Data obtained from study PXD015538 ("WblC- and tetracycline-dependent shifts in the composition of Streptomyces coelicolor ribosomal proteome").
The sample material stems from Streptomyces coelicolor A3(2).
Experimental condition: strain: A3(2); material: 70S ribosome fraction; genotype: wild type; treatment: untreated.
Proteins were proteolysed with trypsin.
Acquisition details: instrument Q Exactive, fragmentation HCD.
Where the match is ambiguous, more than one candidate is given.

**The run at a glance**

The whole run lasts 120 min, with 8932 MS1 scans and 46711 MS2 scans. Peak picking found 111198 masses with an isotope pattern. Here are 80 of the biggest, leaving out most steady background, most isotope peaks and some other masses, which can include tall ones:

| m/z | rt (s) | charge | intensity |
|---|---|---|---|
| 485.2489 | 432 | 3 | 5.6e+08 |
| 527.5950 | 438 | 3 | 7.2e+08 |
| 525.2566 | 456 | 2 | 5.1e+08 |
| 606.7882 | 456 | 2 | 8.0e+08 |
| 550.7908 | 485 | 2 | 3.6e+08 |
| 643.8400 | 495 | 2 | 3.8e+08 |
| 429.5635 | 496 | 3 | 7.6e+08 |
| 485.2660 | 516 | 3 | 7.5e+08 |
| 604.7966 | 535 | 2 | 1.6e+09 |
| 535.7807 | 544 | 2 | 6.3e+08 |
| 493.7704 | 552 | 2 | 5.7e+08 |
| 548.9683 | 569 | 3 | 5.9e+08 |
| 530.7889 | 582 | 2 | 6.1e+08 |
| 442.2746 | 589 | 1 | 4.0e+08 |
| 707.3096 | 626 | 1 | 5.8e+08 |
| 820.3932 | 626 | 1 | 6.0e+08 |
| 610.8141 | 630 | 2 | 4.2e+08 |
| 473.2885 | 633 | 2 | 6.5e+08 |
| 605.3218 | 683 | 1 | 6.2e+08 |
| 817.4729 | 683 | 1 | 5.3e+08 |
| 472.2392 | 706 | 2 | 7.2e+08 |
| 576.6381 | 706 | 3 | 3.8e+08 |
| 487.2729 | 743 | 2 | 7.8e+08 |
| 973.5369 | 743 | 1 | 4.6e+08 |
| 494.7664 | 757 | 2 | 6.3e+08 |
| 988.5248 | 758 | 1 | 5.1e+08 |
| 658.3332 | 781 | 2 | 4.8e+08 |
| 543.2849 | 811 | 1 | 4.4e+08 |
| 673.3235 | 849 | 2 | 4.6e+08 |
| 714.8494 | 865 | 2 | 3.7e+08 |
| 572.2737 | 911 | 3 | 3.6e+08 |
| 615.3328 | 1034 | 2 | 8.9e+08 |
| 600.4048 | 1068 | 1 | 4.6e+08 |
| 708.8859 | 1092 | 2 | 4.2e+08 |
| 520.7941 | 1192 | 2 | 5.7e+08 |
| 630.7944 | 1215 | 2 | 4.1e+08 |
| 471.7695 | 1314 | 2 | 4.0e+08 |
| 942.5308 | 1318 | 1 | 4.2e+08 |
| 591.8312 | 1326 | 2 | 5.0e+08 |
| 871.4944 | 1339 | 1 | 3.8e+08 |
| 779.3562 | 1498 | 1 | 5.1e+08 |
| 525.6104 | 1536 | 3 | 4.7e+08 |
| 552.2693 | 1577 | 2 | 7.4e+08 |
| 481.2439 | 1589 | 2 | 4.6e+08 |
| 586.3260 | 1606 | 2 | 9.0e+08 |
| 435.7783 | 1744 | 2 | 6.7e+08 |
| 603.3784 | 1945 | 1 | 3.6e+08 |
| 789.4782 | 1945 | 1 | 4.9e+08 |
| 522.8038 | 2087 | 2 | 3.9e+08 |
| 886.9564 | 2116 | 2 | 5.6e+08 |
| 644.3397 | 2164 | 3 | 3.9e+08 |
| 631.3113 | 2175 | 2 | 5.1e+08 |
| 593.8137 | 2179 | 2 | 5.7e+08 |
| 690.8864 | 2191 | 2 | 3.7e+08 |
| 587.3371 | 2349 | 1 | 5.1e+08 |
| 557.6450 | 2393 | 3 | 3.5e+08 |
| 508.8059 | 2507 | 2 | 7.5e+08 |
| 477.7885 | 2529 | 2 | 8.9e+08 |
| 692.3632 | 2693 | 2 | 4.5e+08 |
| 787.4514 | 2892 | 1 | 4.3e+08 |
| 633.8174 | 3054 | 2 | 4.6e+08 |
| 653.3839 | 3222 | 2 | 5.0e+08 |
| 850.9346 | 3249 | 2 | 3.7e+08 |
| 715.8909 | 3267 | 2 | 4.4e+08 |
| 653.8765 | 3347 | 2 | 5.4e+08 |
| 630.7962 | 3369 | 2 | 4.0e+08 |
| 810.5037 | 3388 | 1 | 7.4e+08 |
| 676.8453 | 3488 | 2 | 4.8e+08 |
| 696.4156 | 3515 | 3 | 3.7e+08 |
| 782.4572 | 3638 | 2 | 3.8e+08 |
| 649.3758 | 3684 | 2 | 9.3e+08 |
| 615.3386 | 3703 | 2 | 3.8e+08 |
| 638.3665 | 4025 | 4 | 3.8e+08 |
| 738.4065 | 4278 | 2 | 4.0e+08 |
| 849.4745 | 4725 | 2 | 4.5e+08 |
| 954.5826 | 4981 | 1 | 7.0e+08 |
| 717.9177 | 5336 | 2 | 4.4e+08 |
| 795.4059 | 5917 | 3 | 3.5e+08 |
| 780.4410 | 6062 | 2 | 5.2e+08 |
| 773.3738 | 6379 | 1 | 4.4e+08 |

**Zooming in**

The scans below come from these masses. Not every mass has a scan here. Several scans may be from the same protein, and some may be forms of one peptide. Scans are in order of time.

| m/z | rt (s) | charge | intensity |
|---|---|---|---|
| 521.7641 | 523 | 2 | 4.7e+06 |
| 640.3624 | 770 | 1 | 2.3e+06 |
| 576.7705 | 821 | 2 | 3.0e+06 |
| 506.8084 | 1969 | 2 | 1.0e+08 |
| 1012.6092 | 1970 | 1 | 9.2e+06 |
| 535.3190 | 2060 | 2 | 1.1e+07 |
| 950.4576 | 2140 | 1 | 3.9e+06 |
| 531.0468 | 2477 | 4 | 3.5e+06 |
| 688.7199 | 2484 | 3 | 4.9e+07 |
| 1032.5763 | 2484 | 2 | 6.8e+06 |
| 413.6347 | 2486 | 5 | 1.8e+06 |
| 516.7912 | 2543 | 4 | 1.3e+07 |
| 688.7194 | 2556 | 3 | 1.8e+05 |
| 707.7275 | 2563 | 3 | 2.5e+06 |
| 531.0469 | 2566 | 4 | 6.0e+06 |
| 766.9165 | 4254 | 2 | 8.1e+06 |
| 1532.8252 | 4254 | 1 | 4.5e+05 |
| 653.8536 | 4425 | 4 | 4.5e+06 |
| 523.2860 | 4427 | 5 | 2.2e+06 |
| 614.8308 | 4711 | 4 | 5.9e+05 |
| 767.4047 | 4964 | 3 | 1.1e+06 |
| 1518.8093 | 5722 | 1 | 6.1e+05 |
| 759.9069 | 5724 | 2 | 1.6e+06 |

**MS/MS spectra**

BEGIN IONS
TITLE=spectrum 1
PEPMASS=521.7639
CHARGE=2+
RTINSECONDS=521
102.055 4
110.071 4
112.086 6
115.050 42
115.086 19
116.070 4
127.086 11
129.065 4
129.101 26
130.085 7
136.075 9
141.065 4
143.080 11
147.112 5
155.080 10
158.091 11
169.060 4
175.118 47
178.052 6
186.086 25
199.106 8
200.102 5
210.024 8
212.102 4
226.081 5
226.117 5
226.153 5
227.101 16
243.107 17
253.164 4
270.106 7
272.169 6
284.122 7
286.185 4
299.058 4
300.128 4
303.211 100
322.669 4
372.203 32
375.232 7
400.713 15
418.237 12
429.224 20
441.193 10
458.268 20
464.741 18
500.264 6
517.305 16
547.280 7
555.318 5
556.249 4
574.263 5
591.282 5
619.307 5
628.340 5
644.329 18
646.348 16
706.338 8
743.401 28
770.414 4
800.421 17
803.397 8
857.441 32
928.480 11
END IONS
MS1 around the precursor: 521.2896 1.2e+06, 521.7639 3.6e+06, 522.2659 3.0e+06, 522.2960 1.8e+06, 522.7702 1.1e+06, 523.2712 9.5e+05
Suggested sequence: [Carbamyl]-AAGGPEVDKR
Certainty: strong
From: Large ribosomal subunit protein bL9 (rplI, Q9X8U5)
Marked peaks:
303.211: y2
175.118: y1
115.050: b1
857.441: y8
372.203: y6²⁺
743.401: y6
186.086: b2
429.224: y8²⁺
464.741: y9²⁺
243.107: b3
800.421: y7
517.305: y4
227.101: internal PE
646.348: y5
400.713: y7²⁺
418.237: y3
928.480: y9
127.086: internal GP-CO
158.091: a2
155.080: internal GP
441.193: internal PEVD
199.106: internal PE-CO
284.122: internal GPE
112.086: imm. R-NH3
628.340: y5-H2O
300.128: b4
286.185: y2-NH3
212.102: internal GGP
102.055: imm. E
129.065: internal AG

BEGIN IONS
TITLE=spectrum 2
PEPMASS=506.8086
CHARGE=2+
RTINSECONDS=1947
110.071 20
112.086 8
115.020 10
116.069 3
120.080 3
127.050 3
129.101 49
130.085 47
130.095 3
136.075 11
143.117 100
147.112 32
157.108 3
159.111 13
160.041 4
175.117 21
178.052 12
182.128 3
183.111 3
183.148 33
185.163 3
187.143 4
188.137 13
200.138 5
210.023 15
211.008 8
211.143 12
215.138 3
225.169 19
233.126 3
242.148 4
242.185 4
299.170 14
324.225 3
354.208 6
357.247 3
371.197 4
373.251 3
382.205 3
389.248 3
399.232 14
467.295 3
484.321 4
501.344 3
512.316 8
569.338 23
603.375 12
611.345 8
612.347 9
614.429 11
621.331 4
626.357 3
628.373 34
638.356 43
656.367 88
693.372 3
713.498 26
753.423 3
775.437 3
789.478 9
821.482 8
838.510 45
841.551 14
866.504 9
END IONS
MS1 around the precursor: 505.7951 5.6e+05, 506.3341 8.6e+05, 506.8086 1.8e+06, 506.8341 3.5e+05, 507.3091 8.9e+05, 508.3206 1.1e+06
Suggested sequence: RIELGSPIK
Certainty: very strong
From: Large ribosomal subunit protein bL9 (rplI, Q9X8U5)
Marked peaks:
656.367: b6
129.101: y1-H2O
130.085: y1-NH3
838.510: a8
638.356: b6-H2O
628.373: a6
147.112: y1
569.338: b5
399.232: b3
866.504: b8
112.086: imm. R-NH3
512.316: b4
484.321: a4
242.185: y2-H2O
242.148: y5-H2O²⁺
753.423: b7
382.205: b3-NH3
357.247: y3

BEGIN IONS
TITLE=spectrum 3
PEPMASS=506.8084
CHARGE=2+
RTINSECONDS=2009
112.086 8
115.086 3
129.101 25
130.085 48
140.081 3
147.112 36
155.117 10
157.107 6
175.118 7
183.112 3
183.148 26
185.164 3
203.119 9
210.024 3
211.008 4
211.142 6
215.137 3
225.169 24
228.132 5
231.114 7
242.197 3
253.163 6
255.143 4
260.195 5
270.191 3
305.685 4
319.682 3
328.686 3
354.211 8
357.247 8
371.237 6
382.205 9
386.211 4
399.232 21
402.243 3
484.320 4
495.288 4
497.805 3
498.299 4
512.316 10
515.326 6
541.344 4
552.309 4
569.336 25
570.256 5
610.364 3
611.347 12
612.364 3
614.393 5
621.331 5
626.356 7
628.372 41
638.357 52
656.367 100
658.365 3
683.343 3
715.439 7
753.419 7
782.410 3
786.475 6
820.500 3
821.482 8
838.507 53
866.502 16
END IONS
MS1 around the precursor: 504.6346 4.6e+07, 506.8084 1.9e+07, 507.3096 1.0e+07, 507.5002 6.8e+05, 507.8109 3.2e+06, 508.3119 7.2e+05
Same precursor as scan 2. The peaks in common include that scan's b3, b4, b5, b6, b7, b8, y1 and y3.
Suggested sequence: RIELGSPIK
Certainty: very strong
From: Large ribosomal subunit protein bL9 (rplI, Q9X8U5)
Marked peaks:
656.367: b6
838.507: a8
638.357: b6-H2O
130.085: y1-NH3
628.372: a6
147.112: y1
183.148: internal PI-CO
569.336: b5
129.101: y1-H2O
399.232: b3
866.502: b8
512.316: b4
382.205: b3-NH3
357.247: y3
112.086: imm. R-NH3
753.419: b7
211.142: internal PI
371.237: a3
253.163: b2-NH3
260.195: y2
552.309: b5-NH3
541.344: a5
495.288: b4-NH3
484.320: a4
319.682: b6-H2O²⁺
328.686: b6²⁺
242.197: a2
497.805: prec-H2O²⁺
270.191: b2
Looks chimeric with: GAVATVLVQR, charge 2, m/z 507.31; its peaks: y1 175.118, b3 228.132, y3 402.243, y4 515.326, b7 612.364, y5 614.393, y6 715.439, y7 786.475

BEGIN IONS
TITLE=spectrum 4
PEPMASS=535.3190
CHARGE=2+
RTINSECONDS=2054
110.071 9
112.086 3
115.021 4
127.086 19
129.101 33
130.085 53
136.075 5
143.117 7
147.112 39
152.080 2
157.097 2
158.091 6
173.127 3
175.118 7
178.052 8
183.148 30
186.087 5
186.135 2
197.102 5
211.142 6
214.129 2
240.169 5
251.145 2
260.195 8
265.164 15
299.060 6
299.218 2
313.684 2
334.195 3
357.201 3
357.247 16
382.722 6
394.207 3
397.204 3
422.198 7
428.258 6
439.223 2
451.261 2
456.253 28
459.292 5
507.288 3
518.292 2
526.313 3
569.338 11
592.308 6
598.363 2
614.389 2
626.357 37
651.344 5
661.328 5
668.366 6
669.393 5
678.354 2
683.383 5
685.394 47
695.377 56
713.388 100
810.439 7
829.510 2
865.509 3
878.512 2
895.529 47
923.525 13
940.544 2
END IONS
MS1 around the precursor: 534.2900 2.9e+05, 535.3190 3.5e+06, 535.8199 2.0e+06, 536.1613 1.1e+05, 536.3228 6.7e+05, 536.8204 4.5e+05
Against scan 2, this peptide measures about 57.02 Da heavier. The peaks in common include scan 2's y1 and y3. Moved by the same mass: that scan's b3 to 456.253, b4 to 569.338, b5 to 626.357, b6 to 713.388, b7 to 810.439.
Suggested sequence: [Carbamidomethyl]-RIELGSPIK
Certainty: moderate
From: Large ribosomal subunit protein bL9 (rplI, Q9X8U5), if the peptide is right
Marked peaks:
713.388: b6
695.377: b6-H2O
130.085: y1-NH3
685.394: a6
895.529: a8
147.112: y1
626.357: b5
129.101: y1-H2O
183.148: internal PI-CO
456.253: b3
357.247: y3
923.525: b8
569.338: b4
260.195: y2
810.439: b7
428.258: a3
211.142: internal PI
357.201: b6²⁺
112.086: imm. R-NH3
526.313: prec-H2O²⁺
313.684: b5²⁺
186.135: a1
598.363: a5
214.129: b1
439.223: b3-NH3
614.389: y6
299.218: a2

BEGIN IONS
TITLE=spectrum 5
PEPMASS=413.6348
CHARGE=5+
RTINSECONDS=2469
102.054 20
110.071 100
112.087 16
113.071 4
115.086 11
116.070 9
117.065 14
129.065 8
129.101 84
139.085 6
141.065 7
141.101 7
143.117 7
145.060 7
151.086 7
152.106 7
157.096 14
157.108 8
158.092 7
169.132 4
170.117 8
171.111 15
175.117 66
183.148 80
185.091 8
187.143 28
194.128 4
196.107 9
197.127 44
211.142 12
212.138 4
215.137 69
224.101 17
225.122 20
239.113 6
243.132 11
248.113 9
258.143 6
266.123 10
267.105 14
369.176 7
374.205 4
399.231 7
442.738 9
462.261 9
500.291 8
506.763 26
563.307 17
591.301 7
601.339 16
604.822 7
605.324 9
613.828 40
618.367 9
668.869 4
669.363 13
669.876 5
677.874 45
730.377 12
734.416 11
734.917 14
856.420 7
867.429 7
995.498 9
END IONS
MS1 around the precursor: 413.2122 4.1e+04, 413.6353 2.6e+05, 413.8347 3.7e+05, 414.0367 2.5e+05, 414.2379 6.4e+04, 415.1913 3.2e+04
Suggested sequence: no reliable match

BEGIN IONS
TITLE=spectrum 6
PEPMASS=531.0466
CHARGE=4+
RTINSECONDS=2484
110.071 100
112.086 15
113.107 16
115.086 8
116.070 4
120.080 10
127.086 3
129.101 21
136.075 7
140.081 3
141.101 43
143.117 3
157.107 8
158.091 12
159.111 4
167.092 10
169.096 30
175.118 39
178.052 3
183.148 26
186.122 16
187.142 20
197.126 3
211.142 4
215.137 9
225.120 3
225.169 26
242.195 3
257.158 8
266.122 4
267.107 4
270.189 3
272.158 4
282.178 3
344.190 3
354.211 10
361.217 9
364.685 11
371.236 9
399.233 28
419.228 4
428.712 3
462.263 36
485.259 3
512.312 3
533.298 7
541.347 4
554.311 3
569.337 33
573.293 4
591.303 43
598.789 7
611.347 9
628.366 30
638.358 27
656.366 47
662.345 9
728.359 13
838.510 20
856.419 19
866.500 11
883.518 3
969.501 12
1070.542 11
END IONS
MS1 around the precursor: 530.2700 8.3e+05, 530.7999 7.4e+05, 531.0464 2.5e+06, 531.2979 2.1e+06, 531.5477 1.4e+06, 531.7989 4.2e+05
Suggested sequence: unknown

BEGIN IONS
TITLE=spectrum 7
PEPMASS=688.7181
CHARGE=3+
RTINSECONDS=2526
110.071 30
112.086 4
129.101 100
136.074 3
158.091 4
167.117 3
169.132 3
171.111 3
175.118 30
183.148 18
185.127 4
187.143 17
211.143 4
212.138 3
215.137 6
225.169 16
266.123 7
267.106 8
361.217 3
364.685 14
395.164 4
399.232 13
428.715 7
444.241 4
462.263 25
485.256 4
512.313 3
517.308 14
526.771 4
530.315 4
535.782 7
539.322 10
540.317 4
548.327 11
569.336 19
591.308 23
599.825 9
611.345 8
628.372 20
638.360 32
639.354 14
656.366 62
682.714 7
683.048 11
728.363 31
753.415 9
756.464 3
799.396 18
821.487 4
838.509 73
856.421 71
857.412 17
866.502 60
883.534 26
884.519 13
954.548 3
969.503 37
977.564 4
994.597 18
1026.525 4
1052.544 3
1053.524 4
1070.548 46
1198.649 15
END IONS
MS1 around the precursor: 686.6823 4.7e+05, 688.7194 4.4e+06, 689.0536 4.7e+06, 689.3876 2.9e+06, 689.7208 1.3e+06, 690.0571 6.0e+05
Compared with scan 2, this peptide measures about 1051.53 Da heavier. Shared peaks include scan 2's b3, b4, b5, b6, b7 and b8. Moved by the same mass: that scan's y1 to 1198.649 (y11 here).
Suggested sequence: RIELGSPIKTLGAHETSVR
Certainty: very strong
From: Large ribosomal subunit protein bL9 (rplI, Q9X8U5)
Marked peaks:
838.509: a8
856.421: y8
656.366: b6
866.502: b8
1070.548: y10
969.503: y9
638.360: b6-H2O
728.363: y6
110.071: imm. H
175.118: y1
462.263: y4
591.308: y5
628.372: a6
569.336: b5
183.148: internal PI-CO
799.396: y7
994.597: b9
187.143: internal TL-CO
1198.649: y11
364.685: y6²⁺
399.232: b3
548.327: b10²⁺
683.048: prec-NH3³⁺
539.322: b10-H2O²⁺
753.415: b7
599.825: y11²⁺
267.106: internal HE
428.715: y8²⁺
682.714: prec-H2O³⁺
535.782: y10²⁺
266.123: internal GAH
215.137: internal TL
112.086: imm. R-NH3
526.771: y10-H2O²⁺
977.564: b9-NH3
485.256: y9²⁺
158.091: y1-NH3
1053.524: y10-NH3
395.164: internal GAHE
211.143: internal PI
1052.544: y10-H2O
171.111: internal LG
361.217: y3
512.313: b4

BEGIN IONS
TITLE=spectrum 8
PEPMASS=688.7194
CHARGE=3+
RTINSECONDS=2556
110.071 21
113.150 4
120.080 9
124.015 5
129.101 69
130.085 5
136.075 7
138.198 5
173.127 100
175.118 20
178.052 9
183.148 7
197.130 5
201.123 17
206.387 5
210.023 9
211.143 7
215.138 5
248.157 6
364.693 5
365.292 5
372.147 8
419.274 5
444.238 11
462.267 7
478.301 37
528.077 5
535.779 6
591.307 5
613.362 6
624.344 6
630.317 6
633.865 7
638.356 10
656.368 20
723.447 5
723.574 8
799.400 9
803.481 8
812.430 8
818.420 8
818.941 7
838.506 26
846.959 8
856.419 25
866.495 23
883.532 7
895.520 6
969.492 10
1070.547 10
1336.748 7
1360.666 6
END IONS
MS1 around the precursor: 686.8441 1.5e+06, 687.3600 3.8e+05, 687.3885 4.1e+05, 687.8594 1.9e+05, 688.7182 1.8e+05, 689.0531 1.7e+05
The same precursor as scan 7. Shared peaks include that scan's y1, y4, y5, y7, y8, y9, y10 and y10²⁺.
Suggested sequence: RIELGSPIKTLGAHETSVR
Certainty: very strong
From: Large ribosomal subunit protein bL9 (rplI, Q9X8U5)
Marked peaks:
838.506: a8
856.419: y8
866.495: b8
110.071: imm. H
175.118: y1
656.368: b6
638.356: b6-H2O
1070.547: y10
969.492: y9
799.400: y7
462.267: y4
535.779: y10²⁺
591.307: y5

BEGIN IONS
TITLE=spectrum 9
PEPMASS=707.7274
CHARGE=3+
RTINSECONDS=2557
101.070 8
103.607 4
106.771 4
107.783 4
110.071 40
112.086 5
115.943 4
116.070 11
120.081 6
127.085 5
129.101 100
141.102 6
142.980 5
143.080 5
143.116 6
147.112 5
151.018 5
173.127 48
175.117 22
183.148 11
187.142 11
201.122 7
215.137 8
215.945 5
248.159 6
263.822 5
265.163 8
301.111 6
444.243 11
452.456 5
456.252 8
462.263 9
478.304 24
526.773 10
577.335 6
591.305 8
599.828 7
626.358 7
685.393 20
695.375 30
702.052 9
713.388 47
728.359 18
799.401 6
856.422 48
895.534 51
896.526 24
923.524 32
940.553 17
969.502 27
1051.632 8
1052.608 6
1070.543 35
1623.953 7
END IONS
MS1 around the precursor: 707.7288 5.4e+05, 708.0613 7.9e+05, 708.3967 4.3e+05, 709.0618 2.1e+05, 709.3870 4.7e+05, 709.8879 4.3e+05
Relative to scan 8, this peptide measures about 57.02 Da heavier. The peaks in common include scan 8's y1, y4, y5, y7, y8, y9 and y10. Shifted by that mass: scan 8's b6 to 713.388, b8 to 923.524.
Suggested sequence: [Carbamidomethyl]-RIELGSPIKTLGAHETSVR
Certainty: weak
Competing matches: RIE[Carbamidomethyl]LGSPIKTLGAHETSVR - very weak
The fragments leave the site open.
From: Large ribosomal subunit protein bL9 (rplI, Q9X8U5), if the peptide is right
Marked peaks (top candidate):
895.534: a8
856.422: y8
713.388: b6
110.071: imm. H
1070.543: y10
923.524: b8
695.375: b6-H2O
969.502: y9
175.117: y1
685.393: a6
728.359: y6
187.142: internal TL-CO
526.773: y10-H2O²⁺
462.263: y4
702.052: prec-NH3³⁺
456.252: b3
215.137: internal TL
591.305: y5
626.358: b5
599.828: y11²⁺
799.401: y7
112.086: imm. R-NH3

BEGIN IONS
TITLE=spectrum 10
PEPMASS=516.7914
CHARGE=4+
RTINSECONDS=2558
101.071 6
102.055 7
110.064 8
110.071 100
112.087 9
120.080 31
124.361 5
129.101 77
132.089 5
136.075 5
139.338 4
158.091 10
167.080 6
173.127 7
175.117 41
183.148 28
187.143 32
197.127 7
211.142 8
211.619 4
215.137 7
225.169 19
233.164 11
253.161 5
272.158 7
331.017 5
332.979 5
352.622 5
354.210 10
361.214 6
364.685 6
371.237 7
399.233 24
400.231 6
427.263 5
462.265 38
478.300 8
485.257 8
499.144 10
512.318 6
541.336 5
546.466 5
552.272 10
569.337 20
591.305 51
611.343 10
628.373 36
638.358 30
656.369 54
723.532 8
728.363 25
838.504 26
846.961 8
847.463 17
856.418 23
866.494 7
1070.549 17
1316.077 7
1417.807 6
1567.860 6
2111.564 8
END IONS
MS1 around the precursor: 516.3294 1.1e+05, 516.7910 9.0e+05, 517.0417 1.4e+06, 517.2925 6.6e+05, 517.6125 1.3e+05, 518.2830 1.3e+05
Same neutral mass as scan 8, in a different charge state and at about the same time. Recurring here: scan 8's b6, b8, y1, y4, y5, y8 and y10.
Suggested sequence: RIELGSPIKTLGAHETSVR
Certainty: very strong
From: Large ribosomal subunit protein bL9 (rplI, Q9X8U5)
Marked peaks:
110.071: imm. H
656.369: b6
591.305: y5
175.117: y1
462.265: y4
628.373: a6
187.143: internal TL-CO
638.358: b6-H2O
183.148: internal PI-CO
838.504: a8
728.363: y6
399.233: b3
856.418: y8
569.337: b5
1070.549: y10
158.091: y1-NH3
112.087: imm. R-NH3
485.257: y9²⁺
211.142: internal PI
197.127: internal TL-H2O
272.158: internal TLG
866.494: b8
102.055: imm. E
215.137: internal TL
371.237: a3
512.318: b4
364.685: y6²⁺
361.214: y3
253.161: b2-NH3

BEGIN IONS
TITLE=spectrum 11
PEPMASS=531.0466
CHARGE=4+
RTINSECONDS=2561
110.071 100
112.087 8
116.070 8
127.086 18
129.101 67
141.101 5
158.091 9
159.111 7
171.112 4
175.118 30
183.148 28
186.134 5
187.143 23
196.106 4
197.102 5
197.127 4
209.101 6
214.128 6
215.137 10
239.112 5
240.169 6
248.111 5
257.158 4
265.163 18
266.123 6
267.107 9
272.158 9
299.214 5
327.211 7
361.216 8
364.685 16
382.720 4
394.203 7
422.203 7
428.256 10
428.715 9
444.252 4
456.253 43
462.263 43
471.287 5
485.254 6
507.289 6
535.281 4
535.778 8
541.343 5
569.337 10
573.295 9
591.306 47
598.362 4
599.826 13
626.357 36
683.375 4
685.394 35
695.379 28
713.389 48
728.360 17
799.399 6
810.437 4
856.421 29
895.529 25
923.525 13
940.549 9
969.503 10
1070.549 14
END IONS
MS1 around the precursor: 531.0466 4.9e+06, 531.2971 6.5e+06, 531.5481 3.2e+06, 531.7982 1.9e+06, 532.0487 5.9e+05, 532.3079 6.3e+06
Against scan 10, this peptide measures about 57.02 Da heavier. Shared peaks include scan 10's y3, y4, y5, y6, y6²⁺, y8, y9²⁺ and y10. Shifted by that mass: scan 10's b3 to 456.253, b4 to 569.337, b5 to 626.357, b6 to 713.389, b8 to 923.525.
Suggested sequence: [Carbamidomethyl]-RIELGSPIKTLGAHETSVR
Certainty: strong
From: Large ribosomal subunit protein bL9 (rplI, Q9X8U5)
Marked peaks:
110.071: imm. H
713.389: b6
591.306: y5
462.263: y4
456.253: b3
626.357: b5
685.394: a6
175.118: y1
856.421: y8
695.379: b6-H2O
895.529: a8
187.143: internal TL-CO
728.360: y6
364.685: y6²⁺
1070.549: y10
599.826: y11²⁺
923.525: b8
569.337: b4
969.503: y9
215.137: internal TL
428.256: a3
158.091: y1-NH3
573.295: y5-H2O
272.158: internal TLG
428.715: y8²⁺
267.107: internal HE
535.778: y10²⁺
361.216: y3
112.087: imm. R-NH3
327.211: b2
266.123: internal GAH
485.254: y9²⁺
214.128: b1
209.101: internal AH
799.399: y7
186.134: a1
541.343: a4
239.112: internal HE-CO
299.214: a2
444.252: y4-H2O
257.158: y2-NH3
598.362: a5
810.437: b7
171.112: internal LG
197.127: internal TL-H2O

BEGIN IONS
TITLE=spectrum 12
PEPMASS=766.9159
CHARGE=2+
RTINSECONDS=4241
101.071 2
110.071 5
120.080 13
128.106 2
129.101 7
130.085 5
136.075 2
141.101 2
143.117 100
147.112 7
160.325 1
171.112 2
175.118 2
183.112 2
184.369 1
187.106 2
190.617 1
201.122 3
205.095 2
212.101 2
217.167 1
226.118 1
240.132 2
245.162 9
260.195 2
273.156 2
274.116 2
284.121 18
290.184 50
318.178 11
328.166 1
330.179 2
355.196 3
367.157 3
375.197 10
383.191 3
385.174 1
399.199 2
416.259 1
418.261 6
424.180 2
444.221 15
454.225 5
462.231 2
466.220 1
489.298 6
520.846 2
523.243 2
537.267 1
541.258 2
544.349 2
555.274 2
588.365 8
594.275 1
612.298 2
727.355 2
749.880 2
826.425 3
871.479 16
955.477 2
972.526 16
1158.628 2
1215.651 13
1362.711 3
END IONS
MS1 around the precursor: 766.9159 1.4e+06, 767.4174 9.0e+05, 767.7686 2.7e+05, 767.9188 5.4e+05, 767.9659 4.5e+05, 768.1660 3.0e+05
Suggested sequence: [Carbamidomethyl]-LFGSVTPADVASAIK
Certainty: strong
From: Large ribosomal subunit protein bL9 (rplI, Q9X8U5)
Marked peaks:
143.117: a1
290.184: a2
284.121: internal PAD
871.479: y9
972.526: y10
444.221: b4-H2O
1215.651: y13
120.080: imm. F
318.178: b2
375.197: b3
588.365: y6
129.101: y1-H2O
147.112: y1
489.298: y5
418.261: y4
454.225: internal PADVA
130.085: y1-NH3
383.191: internal PADV
201.122: internal VT
1362.711: y14
1158.628: y12
205.095: internal FG
462.231: b4
260.195: y2
183.112: internal VT-H2O
171.112: b1
541.258: internal PADVAS
187.106: internal SV

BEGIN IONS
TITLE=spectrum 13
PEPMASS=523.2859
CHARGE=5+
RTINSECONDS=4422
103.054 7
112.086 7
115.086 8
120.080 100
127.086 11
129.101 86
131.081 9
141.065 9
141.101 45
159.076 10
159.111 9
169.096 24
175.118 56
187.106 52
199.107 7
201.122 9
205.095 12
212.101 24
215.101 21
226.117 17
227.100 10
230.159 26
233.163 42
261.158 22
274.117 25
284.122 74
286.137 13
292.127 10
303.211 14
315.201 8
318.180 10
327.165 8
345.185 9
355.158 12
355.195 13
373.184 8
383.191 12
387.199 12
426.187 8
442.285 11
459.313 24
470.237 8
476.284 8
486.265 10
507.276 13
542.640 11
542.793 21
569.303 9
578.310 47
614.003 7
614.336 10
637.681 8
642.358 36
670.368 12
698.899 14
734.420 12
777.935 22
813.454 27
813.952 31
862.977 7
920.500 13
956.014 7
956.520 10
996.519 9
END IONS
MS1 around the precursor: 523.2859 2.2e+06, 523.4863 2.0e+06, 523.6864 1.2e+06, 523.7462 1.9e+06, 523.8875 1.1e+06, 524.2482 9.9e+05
Suggested sequence: LFGSVTPADVASAIKAAGGPEVDKRR
Certainty: very strong
From: Large ribosomal subunit protein bL9 (rplI, Q9X8U5)
Marked peaks:
120.080: imm. F
284.122: internal PAD
175.118: y1
187.106: internal SV
578.310: y11²⁺
141.101: internal PA-CO
233.163: a2
642.358: y12²⁺
813.952: y16²⁺ 13C
813.454: y16²⁺
230.159: y3²⁺
274.117: internal FGS-H2O
169.096: internal PA
459.313: y3
212.101: internal GGP
261.158: b2
777.935: y15²⁺
542.793: y10²⁺
215.101: internal DV
698.899: y13²⁺
286.137: internal ADV
920.500: y18²⁺
507.276: y9²⁺
734.420: y14²⁺
387.199: b4-H2O
205.095: internal FG
383.191: internal PADV
442.285: y3-NH3
542.640: y16³⁺
159.076: internal AS
956.520: y8
486.265: b5-H2O
614.336: y18³⁺ 13C
292.127: internal FGS
227.100: internal PE
318.180: b3
569.303: y11-H2O²⁺
996.519: y9-NH3
201.122: internal VT
141.065: internal AS-H2O
131.081: internal AS-CO
159.111: internal SV-CO
637.681: y19³⁺
199.107: internal TP
956.014: y19²⁺
112.086: imm. R-NH3
614.003: y18³⁺

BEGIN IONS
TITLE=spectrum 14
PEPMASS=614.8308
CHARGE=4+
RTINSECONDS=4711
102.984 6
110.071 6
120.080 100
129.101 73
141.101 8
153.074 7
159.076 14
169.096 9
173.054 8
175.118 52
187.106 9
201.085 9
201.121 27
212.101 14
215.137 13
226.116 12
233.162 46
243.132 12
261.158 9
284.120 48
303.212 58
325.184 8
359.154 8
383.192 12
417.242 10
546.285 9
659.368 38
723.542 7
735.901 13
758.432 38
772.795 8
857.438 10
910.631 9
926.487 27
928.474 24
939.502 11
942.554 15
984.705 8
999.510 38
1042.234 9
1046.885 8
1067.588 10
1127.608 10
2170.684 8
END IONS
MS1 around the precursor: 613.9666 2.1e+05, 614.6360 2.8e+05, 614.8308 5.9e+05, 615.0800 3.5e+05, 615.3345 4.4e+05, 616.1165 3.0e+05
Against scan 13, the neutral mass is about 156.10 Da lighter. The peaks in common include that scan's b2 and y1. Shifted by that mass: scan 13's y3 to 303.212 (y2 here).
Suggested sequence: LFGSVTPADVASAIKAAGGPEVDKR
Certainty: strong
From: Large ribosomal subunit protein bL9 (rplI, Q9X8U5)
Marked peaks:
120.080: imm. F
303.212: y2
175.118: y1
284.120: internal PAD
233.162: a2
999.510: y10
926.487: y19²⁺
201.121: internal VT
928.474: y9
159.076: internal AS
212.101: internal GGP
383.192: internal PADV
1127.608: y11
857.438: y8
169.096: internal PA
187.106: internal SV
261.158: b2
141.101: internal PA-CO

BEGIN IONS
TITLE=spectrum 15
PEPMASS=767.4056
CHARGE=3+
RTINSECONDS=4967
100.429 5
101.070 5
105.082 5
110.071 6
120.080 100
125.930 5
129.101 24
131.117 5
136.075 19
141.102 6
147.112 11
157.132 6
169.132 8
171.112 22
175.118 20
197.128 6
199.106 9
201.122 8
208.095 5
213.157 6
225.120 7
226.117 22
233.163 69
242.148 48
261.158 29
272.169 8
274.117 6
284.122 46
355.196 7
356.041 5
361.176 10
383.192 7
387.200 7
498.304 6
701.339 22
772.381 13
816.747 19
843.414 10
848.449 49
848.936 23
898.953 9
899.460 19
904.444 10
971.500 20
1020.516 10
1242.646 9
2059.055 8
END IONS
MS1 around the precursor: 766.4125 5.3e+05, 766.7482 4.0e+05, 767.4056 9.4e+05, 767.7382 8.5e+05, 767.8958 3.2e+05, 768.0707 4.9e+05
Against scan 14, this peptide measures about 156.10 Da lighter. Shared peaks include that scan's b2. Moved by the same mass: that scan's y2 to 147.112 (y1 here), y8 to 701.339 (y7 here), y9 to 772.381 (y8 here), y10 to 843.414 (y9 here), y11 to 971.500 (y10 here).
Suggested sequence: LFGSVTPADVASAIKAAGGPEVDK
Certainty: strong
From: Large ribosomal subunit protein bL9 (rplI, Q9X8U5)
Marked peaks:
120.080: imm. F
233.163: a2
848.449: y18²⁺
284.122: internal PAD
261.158: b2
129.101: y1-H2O
848.936: b19-NH3²⁺
171.112: internal VA
701.339: y7
971.500: y10
772.381: y8
147.112: y1
843.414: y9
1020.516: y22²⁺
199.106: internal TP
1242.646: y13
898.953: y19²⁺
201.122: internal VT
387.200: b4-H2O

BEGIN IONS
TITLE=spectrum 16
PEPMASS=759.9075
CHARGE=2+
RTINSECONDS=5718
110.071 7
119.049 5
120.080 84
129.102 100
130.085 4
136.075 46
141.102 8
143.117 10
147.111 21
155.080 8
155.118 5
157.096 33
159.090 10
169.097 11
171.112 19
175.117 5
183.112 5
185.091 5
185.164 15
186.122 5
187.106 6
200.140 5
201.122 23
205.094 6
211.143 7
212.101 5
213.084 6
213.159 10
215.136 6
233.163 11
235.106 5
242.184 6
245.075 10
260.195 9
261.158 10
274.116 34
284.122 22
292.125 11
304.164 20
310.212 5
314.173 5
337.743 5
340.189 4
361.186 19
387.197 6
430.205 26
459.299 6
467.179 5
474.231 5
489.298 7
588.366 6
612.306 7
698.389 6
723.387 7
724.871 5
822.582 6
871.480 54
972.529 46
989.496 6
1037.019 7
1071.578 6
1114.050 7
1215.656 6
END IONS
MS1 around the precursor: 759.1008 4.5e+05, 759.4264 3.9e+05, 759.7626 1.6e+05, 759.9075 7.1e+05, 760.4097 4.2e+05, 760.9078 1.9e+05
Relative to scan 12, the neutral mass is about 14.02 Da lighter. The peaks in common include that scan's y1, y2, y5, y6, y9, y10 and y13. Shifted by that mass: scan 12's b1 to 157.096, b2 to 304.164, b3 to 361.186.
Suggested sequence: [Carbamyl]-LFGSVTPADVASAIK
Certainty: strong
From: Large ribosomal subunit protein bL9 (rplI, Q9X8U5)
Marked peaks:
129.102: a1
120.080: imm. F
871.480: y9
972.529: y10
274.116: internal FGS-H2O
157.096: b1
430.205: b4-H2O
201.122: internal VT
284.122: internal PAD
147.111: y1
304.164: b2
171.112: internal VA
361.186: b3
292.125: internal FGS
169.097: internal PA
143.117: internal VA-CO
260.195: y2
141.102: internal PA-CO
489.298: y5
242.184: y2-H2O
588.366: y6
1215.656: y13
187.106: internal SV
205.094: internal FG
183.112: internal VT-H2O
130.085: y1-NH3

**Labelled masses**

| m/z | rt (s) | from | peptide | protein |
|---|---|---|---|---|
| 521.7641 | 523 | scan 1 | [Carbamyl]-AAGGPEVDKR | rplI |
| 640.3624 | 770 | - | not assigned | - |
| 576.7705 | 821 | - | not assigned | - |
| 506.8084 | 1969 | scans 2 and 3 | RIELGSPIK | rplI |
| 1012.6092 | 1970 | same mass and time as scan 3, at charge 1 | RIELGSPIK | rplI |
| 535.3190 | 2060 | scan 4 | [Carbamidomethyl]-RIELGSPIK (uncertain) | rplI, if the peptide is right |
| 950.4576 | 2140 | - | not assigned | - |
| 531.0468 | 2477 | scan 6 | not assigned | - |
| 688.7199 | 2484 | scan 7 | RIELGSPIKTLGAHETSVR | rplI |
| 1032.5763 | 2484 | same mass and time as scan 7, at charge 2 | RIELGSPIKTLGAHETSVR | rplI |
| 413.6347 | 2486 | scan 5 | not assigned | - |
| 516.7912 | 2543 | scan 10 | RIELGSPIKTLGAHETSVR | rplI |
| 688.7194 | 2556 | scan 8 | RIELGSPIKTLGAHETSVR | rplI |
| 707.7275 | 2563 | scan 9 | [Carbamidomethyl]-RIELGSPIKTLGAHETSVR (uncertain) | rplI, if the peptide is right |
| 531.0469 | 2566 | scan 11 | [Carbamidomethyl]-RIELGSPIKTLGAHETSVR | rplI |
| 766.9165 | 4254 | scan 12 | [Carbamidomethyl]-LFGSVTPADVASAIK | rplI |
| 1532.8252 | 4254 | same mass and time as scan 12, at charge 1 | [Carbamidomethyl]-LFGSVTPADVASAIK | rplI |
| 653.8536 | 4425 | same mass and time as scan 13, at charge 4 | LFGSVTPADVASAIKAAGGPEVDKRR | rplI |
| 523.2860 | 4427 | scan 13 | LFGSVTPADVASAIKAAGGPEVDKRR | rplI |
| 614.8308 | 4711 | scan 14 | LFGSVTPADVASAIKAAGGPEVDKR | rplI |
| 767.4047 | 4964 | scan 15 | LFGSVTPADVASAIKAAGGPEVDK | rplI |
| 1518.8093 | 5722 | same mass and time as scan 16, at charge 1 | [Carbamyl]-LFGSVTPADVASAIK | rplI |
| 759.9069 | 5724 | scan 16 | [Carbamyl]-LFGSVTPADVASAIK | rplI |

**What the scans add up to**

- Scans 1, 2, 3, 7, 8, 10, 11, 12, 13, 14, 15 and 16: 7 peptides of Large ribosomal subunit protein bL9 (rplI, Q9X8U5). These scans cover residues 89-132 of its 148 residues. Scans 4 and 9 may belong here too.